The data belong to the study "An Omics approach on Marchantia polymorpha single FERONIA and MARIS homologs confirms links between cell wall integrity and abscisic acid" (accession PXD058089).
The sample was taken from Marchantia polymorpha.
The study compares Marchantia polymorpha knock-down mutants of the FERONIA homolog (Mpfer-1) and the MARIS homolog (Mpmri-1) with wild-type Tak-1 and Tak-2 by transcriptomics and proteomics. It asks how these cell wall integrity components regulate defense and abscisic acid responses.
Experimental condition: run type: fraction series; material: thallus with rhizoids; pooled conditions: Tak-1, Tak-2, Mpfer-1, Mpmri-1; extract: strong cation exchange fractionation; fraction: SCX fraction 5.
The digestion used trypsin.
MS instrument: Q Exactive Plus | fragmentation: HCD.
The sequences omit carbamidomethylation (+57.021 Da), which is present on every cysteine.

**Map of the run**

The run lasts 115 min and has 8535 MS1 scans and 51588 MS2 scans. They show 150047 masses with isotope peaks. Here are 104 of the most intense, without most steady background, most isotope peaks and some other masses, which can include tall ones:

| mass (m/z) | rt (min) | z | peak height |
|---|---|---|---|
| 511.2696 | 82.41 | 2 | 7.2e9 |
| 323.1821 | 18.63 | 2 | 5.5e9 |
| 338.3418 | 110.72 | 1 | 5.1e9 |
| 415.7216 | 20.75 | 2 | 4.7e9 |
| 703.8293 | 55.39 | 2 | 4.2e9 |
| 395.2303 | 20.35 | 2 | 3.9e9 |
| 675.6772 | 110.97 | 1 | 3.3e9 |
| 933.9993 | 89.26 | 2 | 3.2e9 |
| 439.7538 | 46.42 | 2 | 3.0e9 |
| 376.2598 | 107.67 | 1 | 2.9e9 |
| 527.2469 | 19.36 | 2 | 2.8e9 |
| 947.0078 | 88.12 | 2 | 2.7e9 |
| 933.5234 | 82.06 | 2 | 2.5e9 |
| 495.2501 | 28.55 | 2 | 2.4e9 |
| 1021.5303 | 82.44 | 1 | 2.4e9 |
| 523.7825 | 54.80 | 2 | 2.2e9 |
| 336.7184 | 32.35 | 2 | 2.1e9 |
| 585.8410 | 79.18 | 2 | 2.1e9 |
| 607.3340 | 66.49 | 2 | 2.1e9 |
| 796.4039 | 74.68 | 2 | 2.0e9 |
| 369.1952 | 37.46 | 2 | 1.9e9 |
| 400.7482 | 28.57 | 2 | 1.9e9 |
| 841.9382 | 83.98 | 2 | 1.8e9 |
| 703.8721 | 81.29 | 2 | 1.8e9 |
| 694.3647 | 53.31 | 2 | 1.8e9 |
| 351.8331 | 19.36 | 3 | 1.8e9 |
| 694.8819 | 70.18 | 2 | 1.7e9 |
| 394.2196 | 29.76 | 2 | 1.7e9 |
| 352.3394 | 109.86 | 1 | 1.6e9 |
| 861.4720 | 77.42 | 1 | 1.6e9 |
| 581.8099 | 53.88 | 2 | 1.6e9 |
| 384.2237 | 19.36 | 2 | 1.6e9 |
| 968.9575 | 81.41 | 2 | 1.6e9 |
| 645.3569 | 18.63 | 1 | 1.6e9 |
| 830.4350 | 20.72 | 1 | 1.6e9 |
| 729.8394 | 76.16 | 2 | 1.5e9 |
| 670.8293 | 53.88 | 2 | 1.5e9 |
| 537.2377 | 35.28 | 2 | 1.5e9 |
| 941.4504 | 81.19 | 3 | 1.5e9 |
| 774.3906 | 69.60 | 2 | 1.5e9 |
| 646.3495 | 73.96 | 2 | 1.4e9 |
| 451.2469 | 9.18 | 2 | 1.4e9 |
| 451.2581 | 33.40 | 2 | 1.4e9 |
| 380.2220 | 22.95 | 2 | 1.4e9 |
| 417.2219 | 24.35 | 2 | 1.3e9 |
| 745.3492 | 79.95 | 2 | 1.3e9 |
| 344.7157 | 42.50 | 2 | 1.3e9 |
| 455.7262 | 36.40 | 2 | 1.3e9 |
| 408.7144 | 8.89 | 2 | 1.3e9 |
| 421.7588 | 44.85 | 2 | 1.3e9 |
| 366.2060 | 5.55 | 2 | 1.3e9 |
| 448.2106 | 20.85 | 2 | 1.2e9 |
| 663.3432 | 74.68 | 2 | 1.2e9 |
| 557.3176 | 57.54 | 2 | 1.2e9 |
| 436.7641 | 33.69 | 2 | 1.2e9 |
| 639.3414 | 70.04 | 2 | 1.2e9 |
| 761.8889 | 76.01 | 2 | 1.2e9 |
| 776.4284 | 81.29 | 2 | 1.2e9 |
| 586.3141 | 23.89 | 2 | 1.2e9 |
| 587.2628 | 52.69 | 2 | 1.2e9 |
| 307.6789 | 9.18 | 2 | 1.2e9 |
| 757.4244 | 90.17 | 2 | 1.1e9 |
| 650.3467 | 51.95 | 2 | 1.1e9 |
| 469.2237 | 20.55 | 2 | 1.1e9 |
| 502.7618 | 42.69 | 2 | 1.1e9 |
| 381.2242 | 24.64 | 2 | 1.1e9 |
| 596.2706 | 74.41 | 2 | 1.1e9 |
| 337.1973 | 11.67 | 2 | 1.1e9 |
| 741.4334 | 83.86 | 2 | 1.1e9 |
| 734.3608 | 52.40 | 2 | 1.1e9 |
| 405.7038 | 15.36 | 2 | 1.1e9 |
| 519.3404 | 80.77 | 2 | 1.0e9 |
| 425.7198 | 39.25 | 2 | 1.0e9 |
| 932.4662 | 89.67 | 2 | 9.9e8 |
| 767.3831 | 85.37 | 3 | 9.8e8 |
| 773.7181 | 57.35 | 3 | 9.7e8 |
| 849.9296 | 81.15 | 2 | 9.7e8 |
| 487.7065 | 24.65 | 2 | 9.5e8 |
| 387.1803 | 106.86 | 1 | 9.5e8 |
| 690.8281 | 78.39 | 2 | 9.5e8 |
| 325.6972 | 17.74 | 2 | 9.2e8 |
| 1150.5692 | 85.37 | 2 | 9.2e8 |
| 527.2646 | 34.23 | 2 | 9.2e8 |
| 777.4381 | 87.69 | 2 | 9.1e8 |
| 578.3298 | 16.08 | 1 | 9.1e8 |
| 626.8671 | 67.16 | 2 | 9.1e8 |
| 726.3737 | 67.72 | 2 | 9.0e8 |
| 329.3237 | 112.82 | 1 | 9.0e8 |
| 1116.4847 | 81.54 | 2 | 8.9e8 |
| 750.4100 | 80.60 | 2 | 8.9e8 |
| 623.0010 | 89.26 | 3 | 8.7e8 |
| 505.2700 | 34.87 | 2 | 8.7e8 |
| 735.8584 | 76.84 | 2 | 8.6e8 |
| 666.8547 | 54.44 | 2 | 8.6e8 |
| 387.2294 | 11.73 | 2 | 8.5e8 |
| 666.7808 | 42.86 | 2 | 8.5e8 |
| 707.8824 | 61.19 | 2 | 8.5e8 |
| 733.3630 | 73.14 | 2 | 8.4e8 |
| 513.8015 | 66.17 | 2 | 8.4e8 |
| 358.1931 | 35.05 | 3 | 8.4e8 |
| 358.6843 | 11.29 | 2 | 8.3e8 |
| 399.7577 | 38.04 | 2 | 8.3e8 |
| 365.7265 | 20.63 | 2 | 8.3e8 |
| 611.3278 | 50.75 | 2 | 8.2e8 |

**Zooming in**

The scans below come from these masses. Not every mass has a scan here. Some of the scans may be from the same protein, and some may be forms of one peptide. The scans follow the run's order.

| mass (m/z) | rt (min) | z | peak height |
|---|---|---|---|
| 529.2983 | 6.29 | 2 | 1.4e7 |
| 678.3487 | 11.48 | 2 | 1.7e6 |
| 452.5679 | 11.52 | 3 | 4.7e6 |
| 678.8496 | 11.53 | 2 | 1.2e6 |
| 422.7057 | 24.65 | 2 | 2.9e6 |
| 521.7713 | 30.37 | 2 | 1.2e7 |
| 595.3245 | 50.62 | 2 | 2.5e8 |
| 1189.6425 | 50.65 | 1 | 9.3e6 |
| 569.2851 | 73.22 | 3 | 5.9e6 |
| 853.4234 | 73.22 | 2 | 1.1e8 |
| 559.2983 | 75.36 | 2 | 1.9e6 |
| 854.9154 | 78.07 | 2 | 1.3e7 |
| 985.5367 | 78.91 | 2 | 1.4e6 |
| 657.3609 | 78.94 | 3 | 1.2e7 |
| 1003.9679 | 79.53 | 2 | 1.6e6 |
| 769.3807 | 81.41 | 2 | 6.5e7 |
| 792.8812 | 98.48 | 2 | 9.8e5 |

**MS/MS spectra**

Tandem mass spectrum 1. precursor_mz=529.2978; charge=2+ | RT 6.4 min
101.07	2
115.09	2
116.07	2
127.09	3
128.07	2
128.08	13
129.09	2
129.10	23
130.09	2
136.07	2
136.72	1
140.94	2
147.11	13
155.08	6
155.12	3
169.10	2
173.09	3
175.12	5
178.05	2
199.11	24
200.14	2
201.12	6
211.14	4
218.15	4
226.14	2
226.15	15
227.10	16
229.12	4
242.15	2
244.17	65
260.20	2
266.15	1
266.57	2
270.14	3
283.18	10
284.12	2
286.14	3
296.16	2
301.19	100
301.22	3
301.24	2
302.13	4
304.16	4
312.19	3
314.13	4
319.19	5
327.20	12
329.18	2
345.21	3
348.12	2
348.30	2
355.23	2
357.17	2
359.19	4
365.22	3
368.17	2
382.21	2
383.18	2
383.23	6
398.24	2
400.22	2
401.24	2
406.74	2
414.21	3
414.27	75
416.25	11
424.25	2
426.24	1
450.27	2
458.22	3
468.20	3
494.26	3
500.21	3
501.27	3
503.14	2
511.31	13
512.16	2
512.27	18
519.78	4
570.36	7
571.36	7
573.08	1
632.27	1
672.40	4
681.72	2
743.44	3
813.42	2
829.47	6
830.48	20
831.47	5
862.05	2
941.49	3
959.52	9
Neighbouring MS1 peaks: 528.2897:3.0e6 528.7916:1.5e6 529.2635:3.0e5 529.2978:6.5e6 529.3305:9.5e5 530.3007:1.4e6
First choice: no reliable match

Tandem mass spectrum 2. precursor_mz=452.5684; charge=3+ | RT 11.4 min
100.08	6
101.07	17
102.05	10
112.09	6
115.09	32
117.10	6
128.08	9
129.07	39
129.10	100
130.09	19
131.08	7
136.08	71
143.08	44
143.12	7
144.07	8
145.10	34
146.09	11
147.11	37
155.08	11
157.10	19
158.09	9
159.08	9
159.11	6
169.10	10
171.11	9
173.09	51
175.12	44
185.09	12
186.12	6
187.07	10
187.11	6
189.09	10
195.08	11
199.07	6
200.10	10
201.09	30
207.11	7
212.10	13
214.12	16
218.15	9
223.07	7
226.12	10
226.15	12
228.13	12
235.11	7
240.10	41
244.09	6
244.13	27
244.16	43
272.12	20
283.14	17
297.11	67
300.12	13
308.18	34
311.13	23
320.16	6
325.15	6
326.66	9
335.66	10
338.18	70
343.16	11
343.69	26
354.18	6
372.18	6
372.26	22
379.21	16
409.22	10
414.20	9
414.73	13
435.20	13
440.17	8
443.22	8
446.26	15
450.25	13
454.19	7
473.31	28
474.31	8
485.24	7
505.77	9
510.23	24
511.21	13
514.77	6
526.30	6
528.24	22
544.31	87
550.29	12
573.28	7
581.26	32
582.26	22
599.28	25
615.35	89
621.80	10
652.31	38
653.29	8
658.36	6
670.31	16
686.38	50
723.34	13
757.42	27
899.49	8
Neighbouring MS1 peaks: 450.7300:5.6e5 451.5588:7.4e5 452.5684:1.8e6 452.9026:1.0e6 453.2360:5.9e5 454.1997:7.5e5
First choice: QQAEAAAAAGDKPK (99%)
Fragment annotation: y1 at 147.11 | y2 at 244.16 | y3 at 372.26 | y5 at 544.31 | y6 at 615.35 | y6(2+) at 308.18 | y7 at 686.38 | y7(2+) at 343.69 | y8 at 757.42 | y8(2+) at 379.21 | y9(2+) at 414.73 | y10 at 899.49 | y10(2+) at 450.25 | y11(2+) at 514.77 | y12(2+) at 550.29 | b5 at 528.24 | b6 at 599.28 | b7 at 670.31 | y1-H2O at 129.10 | y1-NH3 at 130.09 | y2-H2O at 226.15 | y5-H2O at 526.30 | y11-H2O(2+) at 505.77 | b2-NH3 at 240.10 | b3-NH3 at 311.13 | b4-NH3 at 440.17 | b5-H2O at 510.23 | b5-NH3 at 511.21 | b6-H2O at 581.26 | b6-NH3 at 582.26 | b7-H2O at 652.31 | b7-NH3 at 653.29 | b8-H2O at 723.34 | a1 at 101.07 | internal AA-CO at 115.09 | internal AG at 129.07 | internal AA at 143.08 | internal AE-CO at 173.09 | internal QA at 200.10 | internal AE at 201.09 | internal AAA at 214.12 | internal AGD at 244.09 | internal DK at 244.13 | internal AEA at 272.12 | internal AEAA at 343.16 | internal AGDK at 372.18 | immonium E at 102.05

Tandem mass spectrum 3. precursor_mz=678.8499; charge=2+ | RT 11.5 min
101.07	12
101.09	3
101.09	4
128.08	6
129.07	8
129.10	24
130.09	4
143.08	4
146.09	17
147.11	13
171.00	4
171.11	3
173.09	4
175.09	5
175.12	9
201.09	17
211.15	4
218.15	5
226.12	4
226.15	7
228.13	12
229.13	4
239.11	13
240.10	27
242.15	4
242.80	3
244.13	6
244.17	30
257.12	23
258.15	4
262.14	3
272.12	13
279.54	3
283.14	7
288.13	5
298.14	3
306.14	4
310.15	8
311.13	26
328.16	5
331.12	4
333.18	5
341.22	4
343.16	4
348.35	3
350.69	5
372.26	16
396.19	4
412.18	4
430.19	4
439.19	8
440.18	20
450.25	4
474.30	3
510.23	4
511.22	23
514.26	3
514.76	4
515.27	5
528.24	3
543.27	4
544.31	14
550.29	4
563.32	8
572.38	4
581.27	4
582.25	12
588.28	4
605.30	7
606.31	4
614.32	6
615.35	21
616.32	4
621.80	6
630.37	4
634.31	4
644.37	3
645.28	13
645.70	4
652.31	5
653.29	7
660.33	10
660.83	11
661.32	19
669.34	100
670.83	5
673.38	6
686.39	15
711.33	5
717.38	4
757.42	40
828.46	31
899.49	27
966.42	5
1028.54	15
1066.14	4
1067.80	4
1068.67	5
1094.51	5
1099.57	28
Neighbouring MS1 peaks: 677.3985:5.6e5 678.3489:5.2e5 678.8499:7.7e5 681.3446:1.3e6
First choice: QQAEAAAAAGDKPK with an M+1 precursor (99%)
Fragment annotation: y1 at 147.11 | y2 at 244.17 | y3 at 372.26 | y5 at 544.31 | y6 at 615.35 | y7 at 686.39 | y8 at 757.42 | y9 at 828.46 | y10 at 899.49 | y10(2+) at 450.25 | y11 at 1028.54 | y11(2+) at 514.76 | y12 at 1099.57 | y12(2+) at 550.29 | y13(2+) at 614.32 | b2 at 257.12 | b3 at 328.16 | b5 at 528.24 | b13(2+) at 605.30 | y1-H2O at 129.10 | y1-NH3 at 130.09 | y2-H2O at 226.15 | b2-H2O at 239.11 | b2-NH3 at 240.10 | b3-H2O at 310.15 | b3-NH3 at 311.13 | b4-H2O at 439.19 | b4-NH3 at 440.18 | b5-H2O at 510.23 | b5-NH3 at 511.22 | b6-H2O at 581.27 | b6-NH3 at 582.25 | b7-H2O at 652.31 | b7-NH3 at 653.29 | b11-H2O at 966.42 | b12-H2O at 1094.51 | a1 at 101.07 | prec-H2O(2+) at 669.34 | internal AG at 129.07 | internal AA at 143.08 | internal AE-CO at 173.09 | internal AE at 201.09 | internal DK at 244.13 | internal AEA at 272.12 | internal AEAA at 343.16 | y11(2+) M+1 at 515.27

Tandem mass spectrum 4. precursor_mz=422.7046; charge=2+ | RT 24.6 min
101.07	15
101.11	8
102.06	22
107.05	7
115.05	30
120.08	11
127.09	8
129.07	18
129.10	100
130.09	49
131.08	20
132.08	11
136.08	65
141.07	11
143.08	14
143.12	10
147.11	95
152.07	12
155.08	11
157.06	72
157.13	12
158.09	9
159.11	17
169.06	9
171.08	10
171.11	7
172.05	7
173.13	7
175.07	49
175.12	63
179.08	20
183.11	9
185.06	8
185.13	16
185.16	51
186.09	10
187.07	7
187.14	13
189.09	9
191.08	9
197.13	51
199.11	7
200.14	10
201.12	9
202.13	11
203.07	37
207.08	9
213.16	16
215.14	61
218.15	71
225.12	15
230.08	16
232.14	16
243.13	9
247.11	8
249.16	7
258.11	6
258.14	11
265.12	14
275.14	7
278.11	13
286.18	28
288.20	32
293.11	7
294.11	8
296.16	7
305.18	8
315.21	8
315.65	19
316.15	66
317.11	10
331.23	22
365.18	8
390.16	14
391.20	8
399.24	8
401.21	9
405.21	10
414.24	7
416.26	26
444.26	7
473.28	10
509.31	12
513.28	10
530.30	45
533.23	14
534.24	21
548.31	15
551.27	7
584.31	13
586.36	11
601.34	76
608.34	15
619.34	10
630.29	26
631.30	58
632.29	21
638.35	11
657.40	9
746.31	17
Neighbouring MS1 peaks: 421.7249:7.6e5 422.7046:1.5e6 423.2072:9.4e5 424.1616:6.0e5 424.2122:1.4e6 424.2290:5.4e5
First choice: no reliable match

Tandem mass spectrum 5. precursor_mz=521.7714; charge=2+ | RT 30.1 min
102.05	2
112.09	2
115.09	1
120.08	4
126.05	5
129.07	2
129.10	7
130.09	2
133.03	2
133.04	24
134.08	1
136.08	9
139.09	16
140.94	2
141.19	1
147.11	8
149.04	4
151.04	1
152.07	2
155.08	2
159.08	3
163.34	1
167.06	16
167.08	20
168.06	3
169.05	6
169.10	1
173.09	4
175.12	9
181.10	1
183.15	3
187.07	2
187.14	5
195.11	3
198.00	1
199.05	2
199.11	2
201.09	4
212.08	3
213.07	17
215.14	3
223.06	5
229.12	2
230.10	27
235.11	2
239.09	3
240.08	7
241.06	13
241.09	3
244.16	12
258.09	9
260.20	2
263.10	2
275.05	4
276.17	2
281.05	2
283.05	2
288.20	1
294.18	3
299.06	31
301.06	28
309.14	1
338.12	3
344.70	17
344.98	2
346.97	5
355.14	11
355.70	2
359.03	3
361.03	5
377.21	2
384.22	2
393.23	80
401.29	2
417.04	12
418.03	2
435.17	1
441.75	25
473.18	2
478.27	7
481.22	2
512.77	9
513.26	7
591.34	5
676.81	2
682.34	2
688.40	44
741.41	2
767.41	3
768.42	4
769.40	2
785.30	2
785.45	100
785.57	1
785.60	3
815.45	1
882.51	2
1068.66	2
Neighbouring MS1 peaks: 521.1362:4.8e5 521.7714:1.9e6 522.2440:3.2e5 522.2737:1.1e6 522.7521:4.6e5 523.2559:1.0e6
First choice: CPPPLTTTR (99%)
Fragment annotation: y1 at 175.12 | y2 at 276.17 | y3 at 377.21 | y4 at 478.27 | y5 at 591.34 | y6 at 688.40 | y6(2+) at 344.70 | y7 at 785.45 | y7(2+) at 393.23 | y8 at 882.51 | y8(2+) at 441.75 | b2 at 258.09 | b3 at 355.14 | y7-NH3 at 768.42 | y7-H2O(2+) at 384.22 | b2-H2O at 240.08 | a1 at 133.04 | a2 at 230.10 | prec-H2O(2+) at 512.77 | prec-NH3(2+) at 513.26 | internal LT-CO at 187.14 | internal PP at 195.11 | internal LT at 215.14 | immonium R-NH3 at 112.09

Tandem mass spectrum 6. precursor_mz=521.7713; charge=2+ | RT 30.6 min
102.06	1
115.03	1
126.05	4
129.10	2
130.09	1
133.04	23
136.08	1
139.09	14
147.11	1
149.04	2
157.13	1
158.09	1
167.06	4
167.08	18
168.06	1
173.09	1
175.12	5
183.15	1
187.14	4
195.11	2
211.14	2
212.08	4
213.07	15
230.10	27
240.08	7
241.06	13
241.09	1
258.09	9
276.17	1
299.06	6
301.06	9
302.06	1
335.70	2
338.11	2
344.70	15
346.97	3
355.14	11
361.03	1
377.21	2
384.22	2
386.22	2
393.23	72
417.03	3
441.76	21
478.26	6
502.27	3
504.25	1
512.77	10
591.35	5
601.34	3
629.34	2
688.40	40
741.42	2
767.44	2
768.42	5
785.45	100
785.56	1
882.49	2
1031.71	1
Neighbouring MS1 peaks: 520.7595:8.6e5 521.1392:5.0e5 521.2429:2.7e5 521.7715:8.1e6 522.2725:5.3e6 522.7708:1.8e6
Same precursor as scan 5. The peaks in common include that scan's y3, y4, y5, y6, y6(2+), y7, y7(2+) and y8(2+).
First choice: CPPPLTTTR (99%)
Fragment annotation: y1 at 175.12 | y2 at 276.17 | y3 at 377.21 | y4 at 478.26 | y5 at 591.35 | y6 at 688.40 | y6(2+) at 344.70 | y7 at 785.45 | y7(2+) at 393.23 | y8(2+) at 441.76 | b2 at 258.09 | b3 at 355.14 | y1-NH3 at 158.09 | y6-H2O(2+) at 335.70 | y7-H2O at 767.44 | y7-NH3 at 768.42 | y7-H2O(2+) at 384.22 | b2-H2O at 240.08 | a1 at 133.04 | a2 at 230.10 | prec-H2O(2+) at 512.77 | internal PL-CO at 183.15 | internal PP at 195.11 | internal PL at 211.14

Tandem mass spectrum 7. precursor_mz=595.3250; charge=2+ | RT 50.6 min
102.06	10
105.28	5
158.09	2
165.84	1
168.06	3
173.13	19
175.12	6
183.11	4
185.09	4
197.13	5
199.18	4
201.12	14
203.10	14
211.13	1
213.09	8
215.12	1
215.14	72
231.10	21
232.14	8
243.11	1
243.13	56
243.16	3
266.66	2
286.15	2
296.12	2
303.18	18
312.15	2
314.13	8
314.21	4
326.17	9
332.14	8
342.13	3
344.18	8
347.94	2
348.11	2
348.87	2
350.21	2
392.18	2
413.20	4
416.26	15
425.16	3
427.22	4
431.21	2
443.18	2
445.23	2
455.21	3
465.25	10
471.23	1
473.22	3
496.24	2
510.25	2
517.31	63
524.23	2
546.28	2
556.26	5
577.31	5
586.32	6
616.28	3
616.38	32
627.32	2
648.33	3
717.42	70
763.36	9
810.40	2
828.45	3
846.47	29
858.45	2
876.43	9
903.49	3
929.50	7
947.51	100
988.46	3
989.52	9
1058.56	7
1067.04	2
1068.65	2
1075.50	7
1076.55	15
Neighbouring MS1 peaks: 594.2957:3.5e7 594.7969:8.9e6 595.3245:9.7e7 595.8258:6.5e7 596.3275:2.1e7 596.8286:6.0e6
First choice: LETETVTLAGR (99%)
Fragment annotation: y1 at 175.12 | y2 at 232.14 | y3 at 303.18 | y4 at 416.26 | y5 at 517.31 | y6 at 616.38 | y7 at 717.42 | y8 at 846.47 | y9 at 947.51 | y10 at 1076.55 | b2 at 243.13 | b3 at 344.18 | b4 at 473.22 | y1-NH3 at 158.09 | y3-NH3 at 286.15 | y7-H2O(2+) at 350.21 | y9-H2O at 929.50 | y9-H2O(2+) at 465.25 | b3-H2O at 326.17 | b4-H2O at 455.21 | b5-H2O at 556.26 | a2 at 215.14 | a4 at 445.23 | prec-H2O(2+) at 586.32 | internal TV-CO at 173.13 | internal TV-H2O at 183.11 | internal TV at 201.12 | internal ET-CO at 203.10 | internal ET-H2O at 213.09 | internal ET at 231.10 | internal TET-H2O at 314.13 | internal VTL at 314.21 | internal TET at 332.14 | internal TETV at 431.21 | immonium E at 102.06

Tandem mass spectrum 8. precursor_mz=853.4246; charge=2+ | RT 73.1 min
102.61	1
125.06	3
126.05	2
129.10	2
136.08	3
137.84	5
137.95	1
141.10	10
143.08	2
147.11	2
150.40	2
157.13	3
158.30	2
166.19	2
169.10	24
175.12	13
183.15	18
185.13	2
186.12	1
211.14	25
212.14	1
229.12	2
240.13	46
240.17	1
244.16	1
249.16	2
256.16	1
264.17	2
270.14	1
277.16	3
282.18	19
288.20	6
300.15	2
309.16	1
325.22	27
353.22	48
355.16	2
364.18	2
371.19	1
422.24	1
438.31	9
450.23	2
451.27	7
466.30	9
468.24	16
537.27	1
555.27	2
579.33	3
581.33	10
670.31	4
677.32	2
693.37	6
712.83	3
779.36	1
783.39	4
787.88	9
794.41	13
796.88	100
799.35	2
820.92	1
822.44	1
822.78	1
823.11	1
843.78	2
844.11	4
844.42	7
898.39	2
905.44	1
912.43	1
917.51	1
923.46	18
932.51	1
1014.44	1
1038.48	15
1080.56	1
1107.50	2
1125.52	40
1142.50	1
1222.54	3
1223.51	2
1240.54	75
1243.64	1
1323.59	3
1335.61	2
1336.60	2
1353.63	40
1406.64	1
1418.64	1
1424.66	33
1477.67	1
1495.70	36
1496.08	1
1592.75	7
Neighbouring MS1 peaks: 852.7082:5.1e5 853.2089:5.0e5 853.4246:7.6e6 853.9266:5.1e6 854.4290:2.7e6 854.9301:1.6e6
First choice: IPAALDSDETNQYLR (99%)
Fragment annotation: y1 at 175.12 | y2 at 288.20 | y3 at 451.27 | y4 at 579.33 | y5 at 693.37 | y6 at 794.41 | y7 at 923.46 | y8 at 1038.48 | y9 at 1125.52 | y10 at 1240.54 | y11 at 1353.63 | y11(2+) at 677.32 | y12 at 1424.66 | y12(2+) at 712.83 | y13 at 1495.70 | y14 at 1592.75 | y14(2+) at 796.88 | b2 at 211.14 | b3 at 282.18 | b4 at 353.22 | b5 at 466.30 | b6 at 581.33 | b8 at 783.39 | b9 at 912.43 | b13 at 1418.64 | y7-H2O at 905.44 | y9-H2O at 1107.50 | y10-H2O at 1222.54 | y10-NH3 at 1223.51 | y11-H2O at 1335.61 | y11-NH3 at 1336.60 | y14-H2O(2+) at 787.88 | b3-H2O at 264.17 | a2 at 183.15 | a4 at 325.22 | a5 at 438.31 | prec-H2O(2+) at 844.42 | internal PA-CO at 141.10 | internal AA at 143.08 | internal AL-CO at 157.13 | internal PA at 169.10 | internal AL at 185.13 | internal LD at 229.12 | internal PAA at 240.13 | internal YL-CO at 249.16 | internal AAL at 256.16 | internal YL at 277.16 | internal ALD at 300.15 | internal AALD at 371.19 | internal PAALD at 468.24 | internal PAALDS at 555.27 | immonium Y at 136.08

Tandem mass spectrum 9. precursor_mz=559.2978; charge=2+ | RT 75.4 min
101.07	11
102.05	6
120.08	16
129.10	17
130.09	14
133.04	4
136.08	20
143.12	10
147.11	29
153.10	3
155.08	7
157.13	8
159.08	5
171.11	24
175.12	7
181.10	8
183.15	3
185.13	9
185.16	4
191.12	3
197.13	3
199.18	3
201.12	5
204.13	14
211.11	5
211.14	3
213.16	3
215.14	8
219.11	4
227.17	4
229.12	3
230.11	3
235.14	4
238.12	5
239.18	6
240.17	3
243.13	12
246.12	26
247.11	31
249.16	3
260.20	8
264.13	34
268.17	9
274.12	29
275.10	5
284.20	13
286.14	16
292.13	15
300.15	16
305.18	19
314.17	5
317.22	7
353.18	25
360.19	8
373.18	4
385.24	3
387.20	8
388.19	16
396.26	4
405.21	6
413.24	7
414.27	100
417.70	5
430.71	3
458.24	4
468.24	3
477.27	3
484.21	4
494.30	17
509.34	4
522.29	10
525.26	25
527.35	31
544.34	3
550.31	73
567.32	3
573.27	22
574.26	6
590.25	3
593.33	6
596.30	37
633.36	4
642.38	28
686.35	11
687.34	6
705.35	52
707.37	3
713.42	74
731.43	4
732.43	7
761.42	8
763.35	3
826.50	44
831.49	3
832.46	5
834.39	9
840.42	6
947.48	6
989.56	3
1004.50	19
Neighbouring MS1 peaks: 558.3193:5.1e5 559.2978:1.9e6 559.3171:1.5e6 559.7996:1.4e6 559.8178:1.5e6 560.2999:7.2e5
First choice: IGDAGMAELLK (90%)
Fragment annotation: y1 at 147.11 | y2 at 260.20 | y7 at 761.42 | y8 at 832.46 | y9 at 947.48 | y10 at 1004.50 | b2 at 171.11 | b3 at 286.14 | y1-H2O at 129.10 | y1-NH3 at 130.09 | b2-H2O at 153.10 | a2 at 143.12 | immonium E at 102.05
Likely also present: QYIADIPGLK/2 at m/z 559.32, with b2 at 292.13 | y3 at 317.22 | b3 at 405.21 | y4 at 414.27 | y5 at 527.35 | y6 at 642.38 | y7 at 713.42 | y8 at 826.50 | y9 at 989.56

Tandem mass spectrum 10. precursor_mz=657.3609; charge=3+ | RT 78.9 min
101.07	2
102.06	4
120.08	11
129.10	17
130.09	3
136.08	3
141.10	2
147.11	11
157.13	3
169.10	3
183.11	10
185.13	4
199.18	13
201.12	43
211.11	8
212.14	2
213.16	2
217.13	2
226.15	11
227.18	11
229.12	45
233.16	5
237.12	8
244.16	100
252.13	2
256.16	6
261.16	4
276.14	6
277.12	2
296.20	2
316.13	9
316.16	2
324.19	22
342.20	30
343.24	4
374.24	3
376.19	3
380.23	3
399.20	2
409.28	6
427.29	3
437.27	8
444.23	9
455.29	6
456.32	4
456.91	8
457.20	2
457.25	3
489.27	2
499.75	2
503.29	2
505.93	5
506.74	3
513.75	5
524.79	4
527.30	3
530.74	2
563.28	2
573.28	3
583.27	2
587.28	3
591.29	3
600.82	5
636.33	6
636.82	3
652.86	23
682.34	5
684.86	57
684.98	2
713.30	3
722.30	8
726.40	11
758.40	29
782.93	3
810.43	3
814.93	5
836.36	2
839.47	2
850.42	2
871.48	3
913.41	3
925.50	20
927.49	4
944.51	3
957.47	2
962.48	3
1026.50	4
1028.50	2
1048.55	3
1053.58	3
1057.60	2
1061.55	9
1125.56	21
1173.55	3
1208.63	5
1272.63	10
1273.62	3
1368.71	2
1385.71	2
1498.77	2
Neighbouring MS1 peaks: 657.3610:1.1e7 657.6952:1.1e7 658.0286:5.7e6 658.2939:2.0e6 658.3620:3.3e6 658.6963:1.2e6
First choice: EVLLFPAM(+15.99)KPQEDIVPK (99%)
Fragment annotation: y1 at 147.11 | y2 at 244.16 | y3 at 343.24 | y4 at 456.32 | y8 at 925.50 | y9 at 1053.58 | y9(2+) at 527.30 | y10(2+) at 600.82 | y11(2+) at 636.33 | y12 at 1368.71 | y12(2+) at 684.86 | y13(2+) at 758.40 | y14(2+) at 814.93 | y15(2+) at 871.48 | b2 at 229.12 | b3 at 342.20 | b4 at 455.29 | y1-H2O at 129.10 | y1-NH3 at 130.09 | y2-H2O at 226.15 | y7-H2O at 810.43 | y12-CH4SO(2+) at 652.86 | y13-CH4SO(2+) at 726.40 | y14-CH4SO(2+) at 782.93 | b2-H2O at 211.11 | b3-H2O at 324.19 | b4-H2O at 437.27 | a1 at 102.06 | a2 at 201.12 | a4 at 427.29 | internal PA-CO at 141.10 | internal PA at 169.10 | internal LL-CO at 199.18 | internal VL at 213.16 | internal LL at 227.18 | internal LF-CO at 233.16 | internal LF at 261.16 | internal M(+15.99)K at 276.14 | internal PAM(+15.99) at 316.13 | internal FPA at 316.16 | internal LLF at 374.24 | internal PAM(+15.99)K at 444.23 | internal PQEDI at 583.27 | internal PQEDIV at 682.34 | immonium Q at 101.07 | immonium F at 120.08

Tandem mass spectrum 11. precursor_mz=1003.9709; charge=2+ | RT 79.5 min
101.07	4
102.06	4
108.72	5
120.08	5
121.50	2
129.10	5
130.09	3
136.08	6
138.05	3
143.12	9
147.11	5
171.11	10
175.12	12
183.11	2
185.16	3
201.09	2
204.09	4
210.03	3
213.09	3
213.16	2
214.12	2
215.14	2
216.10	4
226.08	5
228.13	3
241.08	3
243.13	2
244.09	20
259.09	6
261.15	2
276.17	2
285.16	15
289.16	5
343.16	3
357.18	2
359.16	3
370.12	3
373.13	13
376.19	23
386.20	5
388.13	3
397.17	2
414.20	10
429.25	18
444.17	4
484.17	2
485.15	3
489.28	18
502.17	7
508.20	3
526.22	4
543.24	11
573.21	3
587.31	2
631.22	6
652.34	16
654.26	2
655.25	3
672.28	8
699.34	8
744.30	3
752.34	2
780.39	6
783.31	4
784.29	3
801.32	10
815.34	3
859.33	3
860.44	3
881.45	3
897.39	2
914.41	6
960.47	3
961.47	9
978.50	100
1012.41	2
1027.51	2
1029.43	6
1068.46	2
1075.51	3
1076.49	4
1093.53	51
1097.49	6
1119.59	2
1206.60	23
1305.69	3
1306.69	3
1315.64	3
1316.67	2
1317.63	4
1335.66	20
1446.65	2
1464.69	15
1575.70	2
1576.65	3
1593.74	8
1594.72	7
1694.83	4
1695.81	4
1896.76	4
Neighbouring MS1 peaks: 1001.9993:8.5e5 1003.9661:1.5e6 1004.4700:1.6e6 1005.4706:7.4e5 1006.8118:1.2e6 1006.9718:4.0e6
First choice: AVNEEEELDPTQYLSNR (99%)
Fragment annotation: y1 at 175.12 | y2 at 289.16 | y3 at 376.19 | y4 at 489.28 | y5 at 652.34 | y6 at 780.39 | y7 at 881.45 | y8 at 978.50 | y9 at 1093.53 | y10 at 1206.60 | y11 at 1335.66 | y12 at 1464.69 | y13 at 1593.74 | b2 at 171.11 | b3 at 285.16 | b4 at 414.20 | b5 at 543.24 | b6 at 672.28 | b7 at 801.32 | b8 at 914.41 | b9 at 1029.43 | y3-NH3 at 359.16 | y8-NH3 at 961.47 | y9-H2O at 1075.51 | y9-NH3 at 1076.49 | y11-H2O at 1317.63 | y13-H2O at 1575.70 | b4-NH3 at 397.17 | b5-NH3 at 526.22 | b6-H2O at 654.26 | b6-NH3 at 655.25 | b7-H2O at 783.31 | b7-NH3 at 784.29 | b8-NH3 at 897.39 | b9-NH3 at 1012.41 | a2 at 143.12 | a4 at 386.20 | internal DP at 213.09 | internal VN at 214.12 | internal EL-CO at 215.14 | internal NE-CO at 216.10 | internal NE-H2O at 226.08 | internal EE-H2O at 241.08 | internal EL at 243.13 | internal NE at 244.09 | internal EE at 259.09 | internal VNE at 343.16 | internal EEE-H2O at 370.12 | internal NEE at 373.13 | internal EEE at 388.13 | internal NEEE at 502.17 | immonium Q at 101.07 | immonium E at 102.06 | immonium Y at 136.08

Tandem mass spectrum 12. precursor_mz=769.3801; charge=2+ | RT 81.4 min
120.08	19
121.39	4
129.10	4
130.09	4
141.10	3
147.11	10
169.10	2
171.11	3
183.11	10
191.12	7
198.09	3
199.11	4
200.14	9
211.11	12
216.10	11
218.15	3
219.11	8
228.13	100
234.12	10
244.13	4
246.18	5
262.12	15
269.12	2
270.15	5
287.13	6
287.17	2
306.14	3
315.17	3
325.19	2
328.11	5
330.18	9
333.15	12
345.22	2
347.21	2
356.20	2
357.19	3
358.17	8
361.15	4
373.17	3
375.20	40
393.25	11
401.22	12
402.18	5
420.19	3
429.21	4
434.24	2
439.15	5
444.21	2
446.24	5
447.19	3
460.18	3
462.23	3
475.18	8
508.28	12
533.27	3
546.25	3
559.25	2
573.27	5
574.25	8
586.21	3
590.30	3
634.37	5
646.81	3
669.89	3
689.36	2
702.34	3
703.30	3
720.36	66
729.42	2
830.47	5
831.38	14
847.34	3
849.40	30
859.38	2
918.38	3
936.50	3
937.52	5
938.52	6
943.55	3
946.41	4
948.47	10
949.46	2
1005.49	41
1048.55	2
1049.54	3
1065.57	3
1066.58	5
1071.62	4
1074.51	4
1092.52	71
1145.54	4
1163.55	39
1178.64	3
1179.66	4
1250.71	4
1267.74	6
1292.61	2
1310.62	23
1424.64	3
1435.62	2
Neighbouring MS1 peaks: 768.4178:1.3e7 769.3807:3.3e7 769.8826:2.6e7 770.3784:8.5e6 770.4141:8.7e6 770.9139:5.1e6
First choice: INFASGVEPDDFVK (99%)
Fragment annotation: y1 at 147.11 | y2 at 246.18 | y3 at 393.25 | y4 at 508.28 | y6 at 720.36 | y7 at 849.40 | y8 at 948.47 | y9 at 1005.49 | y10 at 1092.52 | y11 at 1163.55 | y12 at 1310.62 | b2 at 228.13 | b3 at 375.20 | b4 at 446.24 | b5 at 533.27 | b6 at 590.30 | b7 at 689.36 | y1-H2O at 129.10 | y1-NH3 at 130.09 | y6-H2O at 702.34 | y7-H2O at 831.38 | y10-H2O at 1074.51 | y11-H2O at 1145.54 | y12-H2O at 1292.61 | y12-H2O(2+) at 646.81 | b2-NH3 at 211.11 | b3-H2O at 357.19 | b3-NH3 at 358.17 | b4-NH3 at 429.21 | b6-NH3 at 573.27 | a2 at 200.14 | a3 at 347.21 | internal FA-CO at 191.12 | internal ASG-H2O at 198.09 | internal ASG at 216.10 | internal FA at 219.11 | internal NF-CO at 234.12 | internal SGV at 244.13 | internal NF at 262.12 | internal FAS at 306.14 | internal ASGV at 315.17 | internal PDD at 328.11 | internal NFA at 333.15 | internal SGVE at 373.17 | internal NFAS at 420.19 | internal PDDF at 475.18 | internal PDDFV at 574.25 | immonium F at 120.08

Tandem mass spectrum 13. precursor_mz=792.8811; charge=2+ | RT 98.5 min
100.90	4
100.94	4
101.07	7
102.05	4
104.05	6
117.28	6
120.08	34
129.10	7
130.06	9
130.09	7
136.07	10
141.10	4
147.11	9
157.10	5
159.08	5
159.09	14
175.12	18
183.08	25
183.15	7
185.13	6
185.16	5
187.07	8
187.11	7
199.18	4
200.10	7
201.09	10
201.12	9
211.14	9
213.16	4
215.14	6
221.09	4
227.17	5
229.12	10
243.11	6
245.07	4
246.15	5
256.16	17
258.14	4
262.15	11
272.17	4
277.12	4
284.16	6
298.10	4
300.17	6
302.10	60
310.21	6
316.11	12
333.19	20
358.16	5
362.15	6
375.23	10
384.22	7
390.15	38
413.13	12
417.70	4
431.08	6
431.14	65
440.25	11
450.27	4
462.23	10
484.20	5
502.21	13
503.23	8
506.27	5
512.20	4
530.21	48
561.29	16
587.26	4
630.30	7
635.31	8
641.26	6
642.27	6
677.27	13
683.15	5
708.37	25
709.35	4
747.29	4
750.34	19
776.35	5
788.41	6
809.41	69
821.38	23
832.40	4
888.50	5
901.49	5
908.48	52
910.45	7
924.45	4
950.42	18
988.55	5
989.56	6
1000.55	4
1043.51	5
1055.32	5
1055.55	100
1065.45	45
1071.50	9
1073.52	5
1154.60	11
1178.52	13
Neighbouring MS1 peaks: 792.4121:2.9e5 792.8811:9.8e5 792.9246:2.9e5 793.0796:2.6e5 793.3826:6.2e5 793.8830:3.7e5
First choice: (+42.01)-SADDVFVTFVESAR (99%)
Fragment annotation: y1 at 175.12 | y2 at 246.15 | y3 at 333.19 | y4 at 462.23 | y5 at 561.29 | y6 at 708.37 | y7 at 809.41 | y8 at 908.48 | y9 at 1055.55 | b2 at 201.09 | b3 at 316.11 | b4 at 431.14 | b5 at 530.21 | b6 at 677.27 | b7 at 776.35 | b2-H2O at 183.08 | b3-H2O at 298.10 | b4-H2O at 413.13 | b5-H2O at 512.20 | a1 at 102.05 | a5 at 502.21 | internal SA at 159.08 | internal AD at 187.07 | internal VT at 201.12 | internal VE at 229.12 | internal ADD at 302.10 | immonium F at 120.08
Likely also present: CFVLDEADEMLSR/2 at m/z 792.85, with y2 at 262.15 | y3 at 375.23 | y4 at 506.27 | y5 at 635.31 | y6 at 750.34 | y7 at 821.38 | y8 at 950.42 | y9 at 1065.45

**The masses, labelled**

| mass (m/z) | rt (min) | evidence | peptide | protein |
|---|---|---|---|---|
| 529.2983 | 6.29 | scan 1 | no label | - |
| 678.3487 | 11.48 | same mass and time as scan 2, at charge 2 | QQAEAAAAAGDKPK | Lysine--tRNA ligase (A0A176W7Y4) |
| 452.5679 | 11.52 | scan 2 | QQAEAAAAAGDKPK | Lysine--tRNA ligase (A0A176W7Y4) |
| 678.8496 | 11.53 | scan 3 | QQAEAAAAAGDKPK with an M+1 precursor | Lysine--tRNA ligase (A0A176W7Y4) |
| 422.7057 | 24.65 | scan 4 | no label | - |
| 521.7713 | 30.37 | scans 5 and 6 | CPPPLTTTR | Lysine--tRNA ligase (A0A176W7Y4) |
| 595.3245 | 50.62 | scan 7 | LETETVTLAGR | Lysine--tRNA ligase (A0A176W7Y4) |
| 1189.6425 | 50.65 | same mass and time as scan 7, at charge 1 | LETETVTLAGR | Lysine--tRNA ligase (A0A176W7Y4) |
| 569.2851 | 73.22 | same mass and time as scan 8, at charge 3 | IPAALDSDETNQYLR | Lysine--tRNA ligase (A0A176W7Y4) |
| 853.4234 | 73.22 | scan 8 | IPAALDSDETNQYLR | Lysine--tRNA ligase (A0A176W7Y4) |
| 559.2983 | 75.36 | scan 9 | IGDAGMAELLK | Uncharacterized protein (A0A176VD77) |
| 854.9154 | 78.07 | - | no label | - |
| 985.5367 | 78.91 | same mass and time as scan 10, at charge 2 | EVLLFPAM(+15.99)KPQEDIVPK | Lysine--tRNA ligase (A0A176W7Y4) |
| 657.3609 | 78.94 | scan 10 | EVLLFPAM(+15.99)KPQEDIVPK | Lysine--tRNA ligase (A0A176W7Y4) |
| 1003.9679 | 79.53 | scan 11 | AVNEEEELDPTQYLSNR | Lysine--tRNA ligase (A0A176W7Y4) |
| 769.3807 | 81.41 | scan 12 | INFASGVEPDDFVK | Lysine--tRNA ligase (A0A176W7Y4) |
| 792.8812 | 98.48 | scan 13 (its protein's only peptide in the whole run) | (+42.01)-SADDVFVTFVESAR | Uncharacterized protein (A0AAF6BG98) (rests on one peptide) |

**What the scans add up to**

- Scans 2, 3, 5, 6, 7, 8, 10, 11 and 12: 7 peptides of Lysine--tRNA ligase (AXG93_1862s1350, A0A176W7Y4). These scans cover residues 55-68, 72-88, 129-139, 168-181, 448-462, 472-480 and 604-620 of its 626 residues.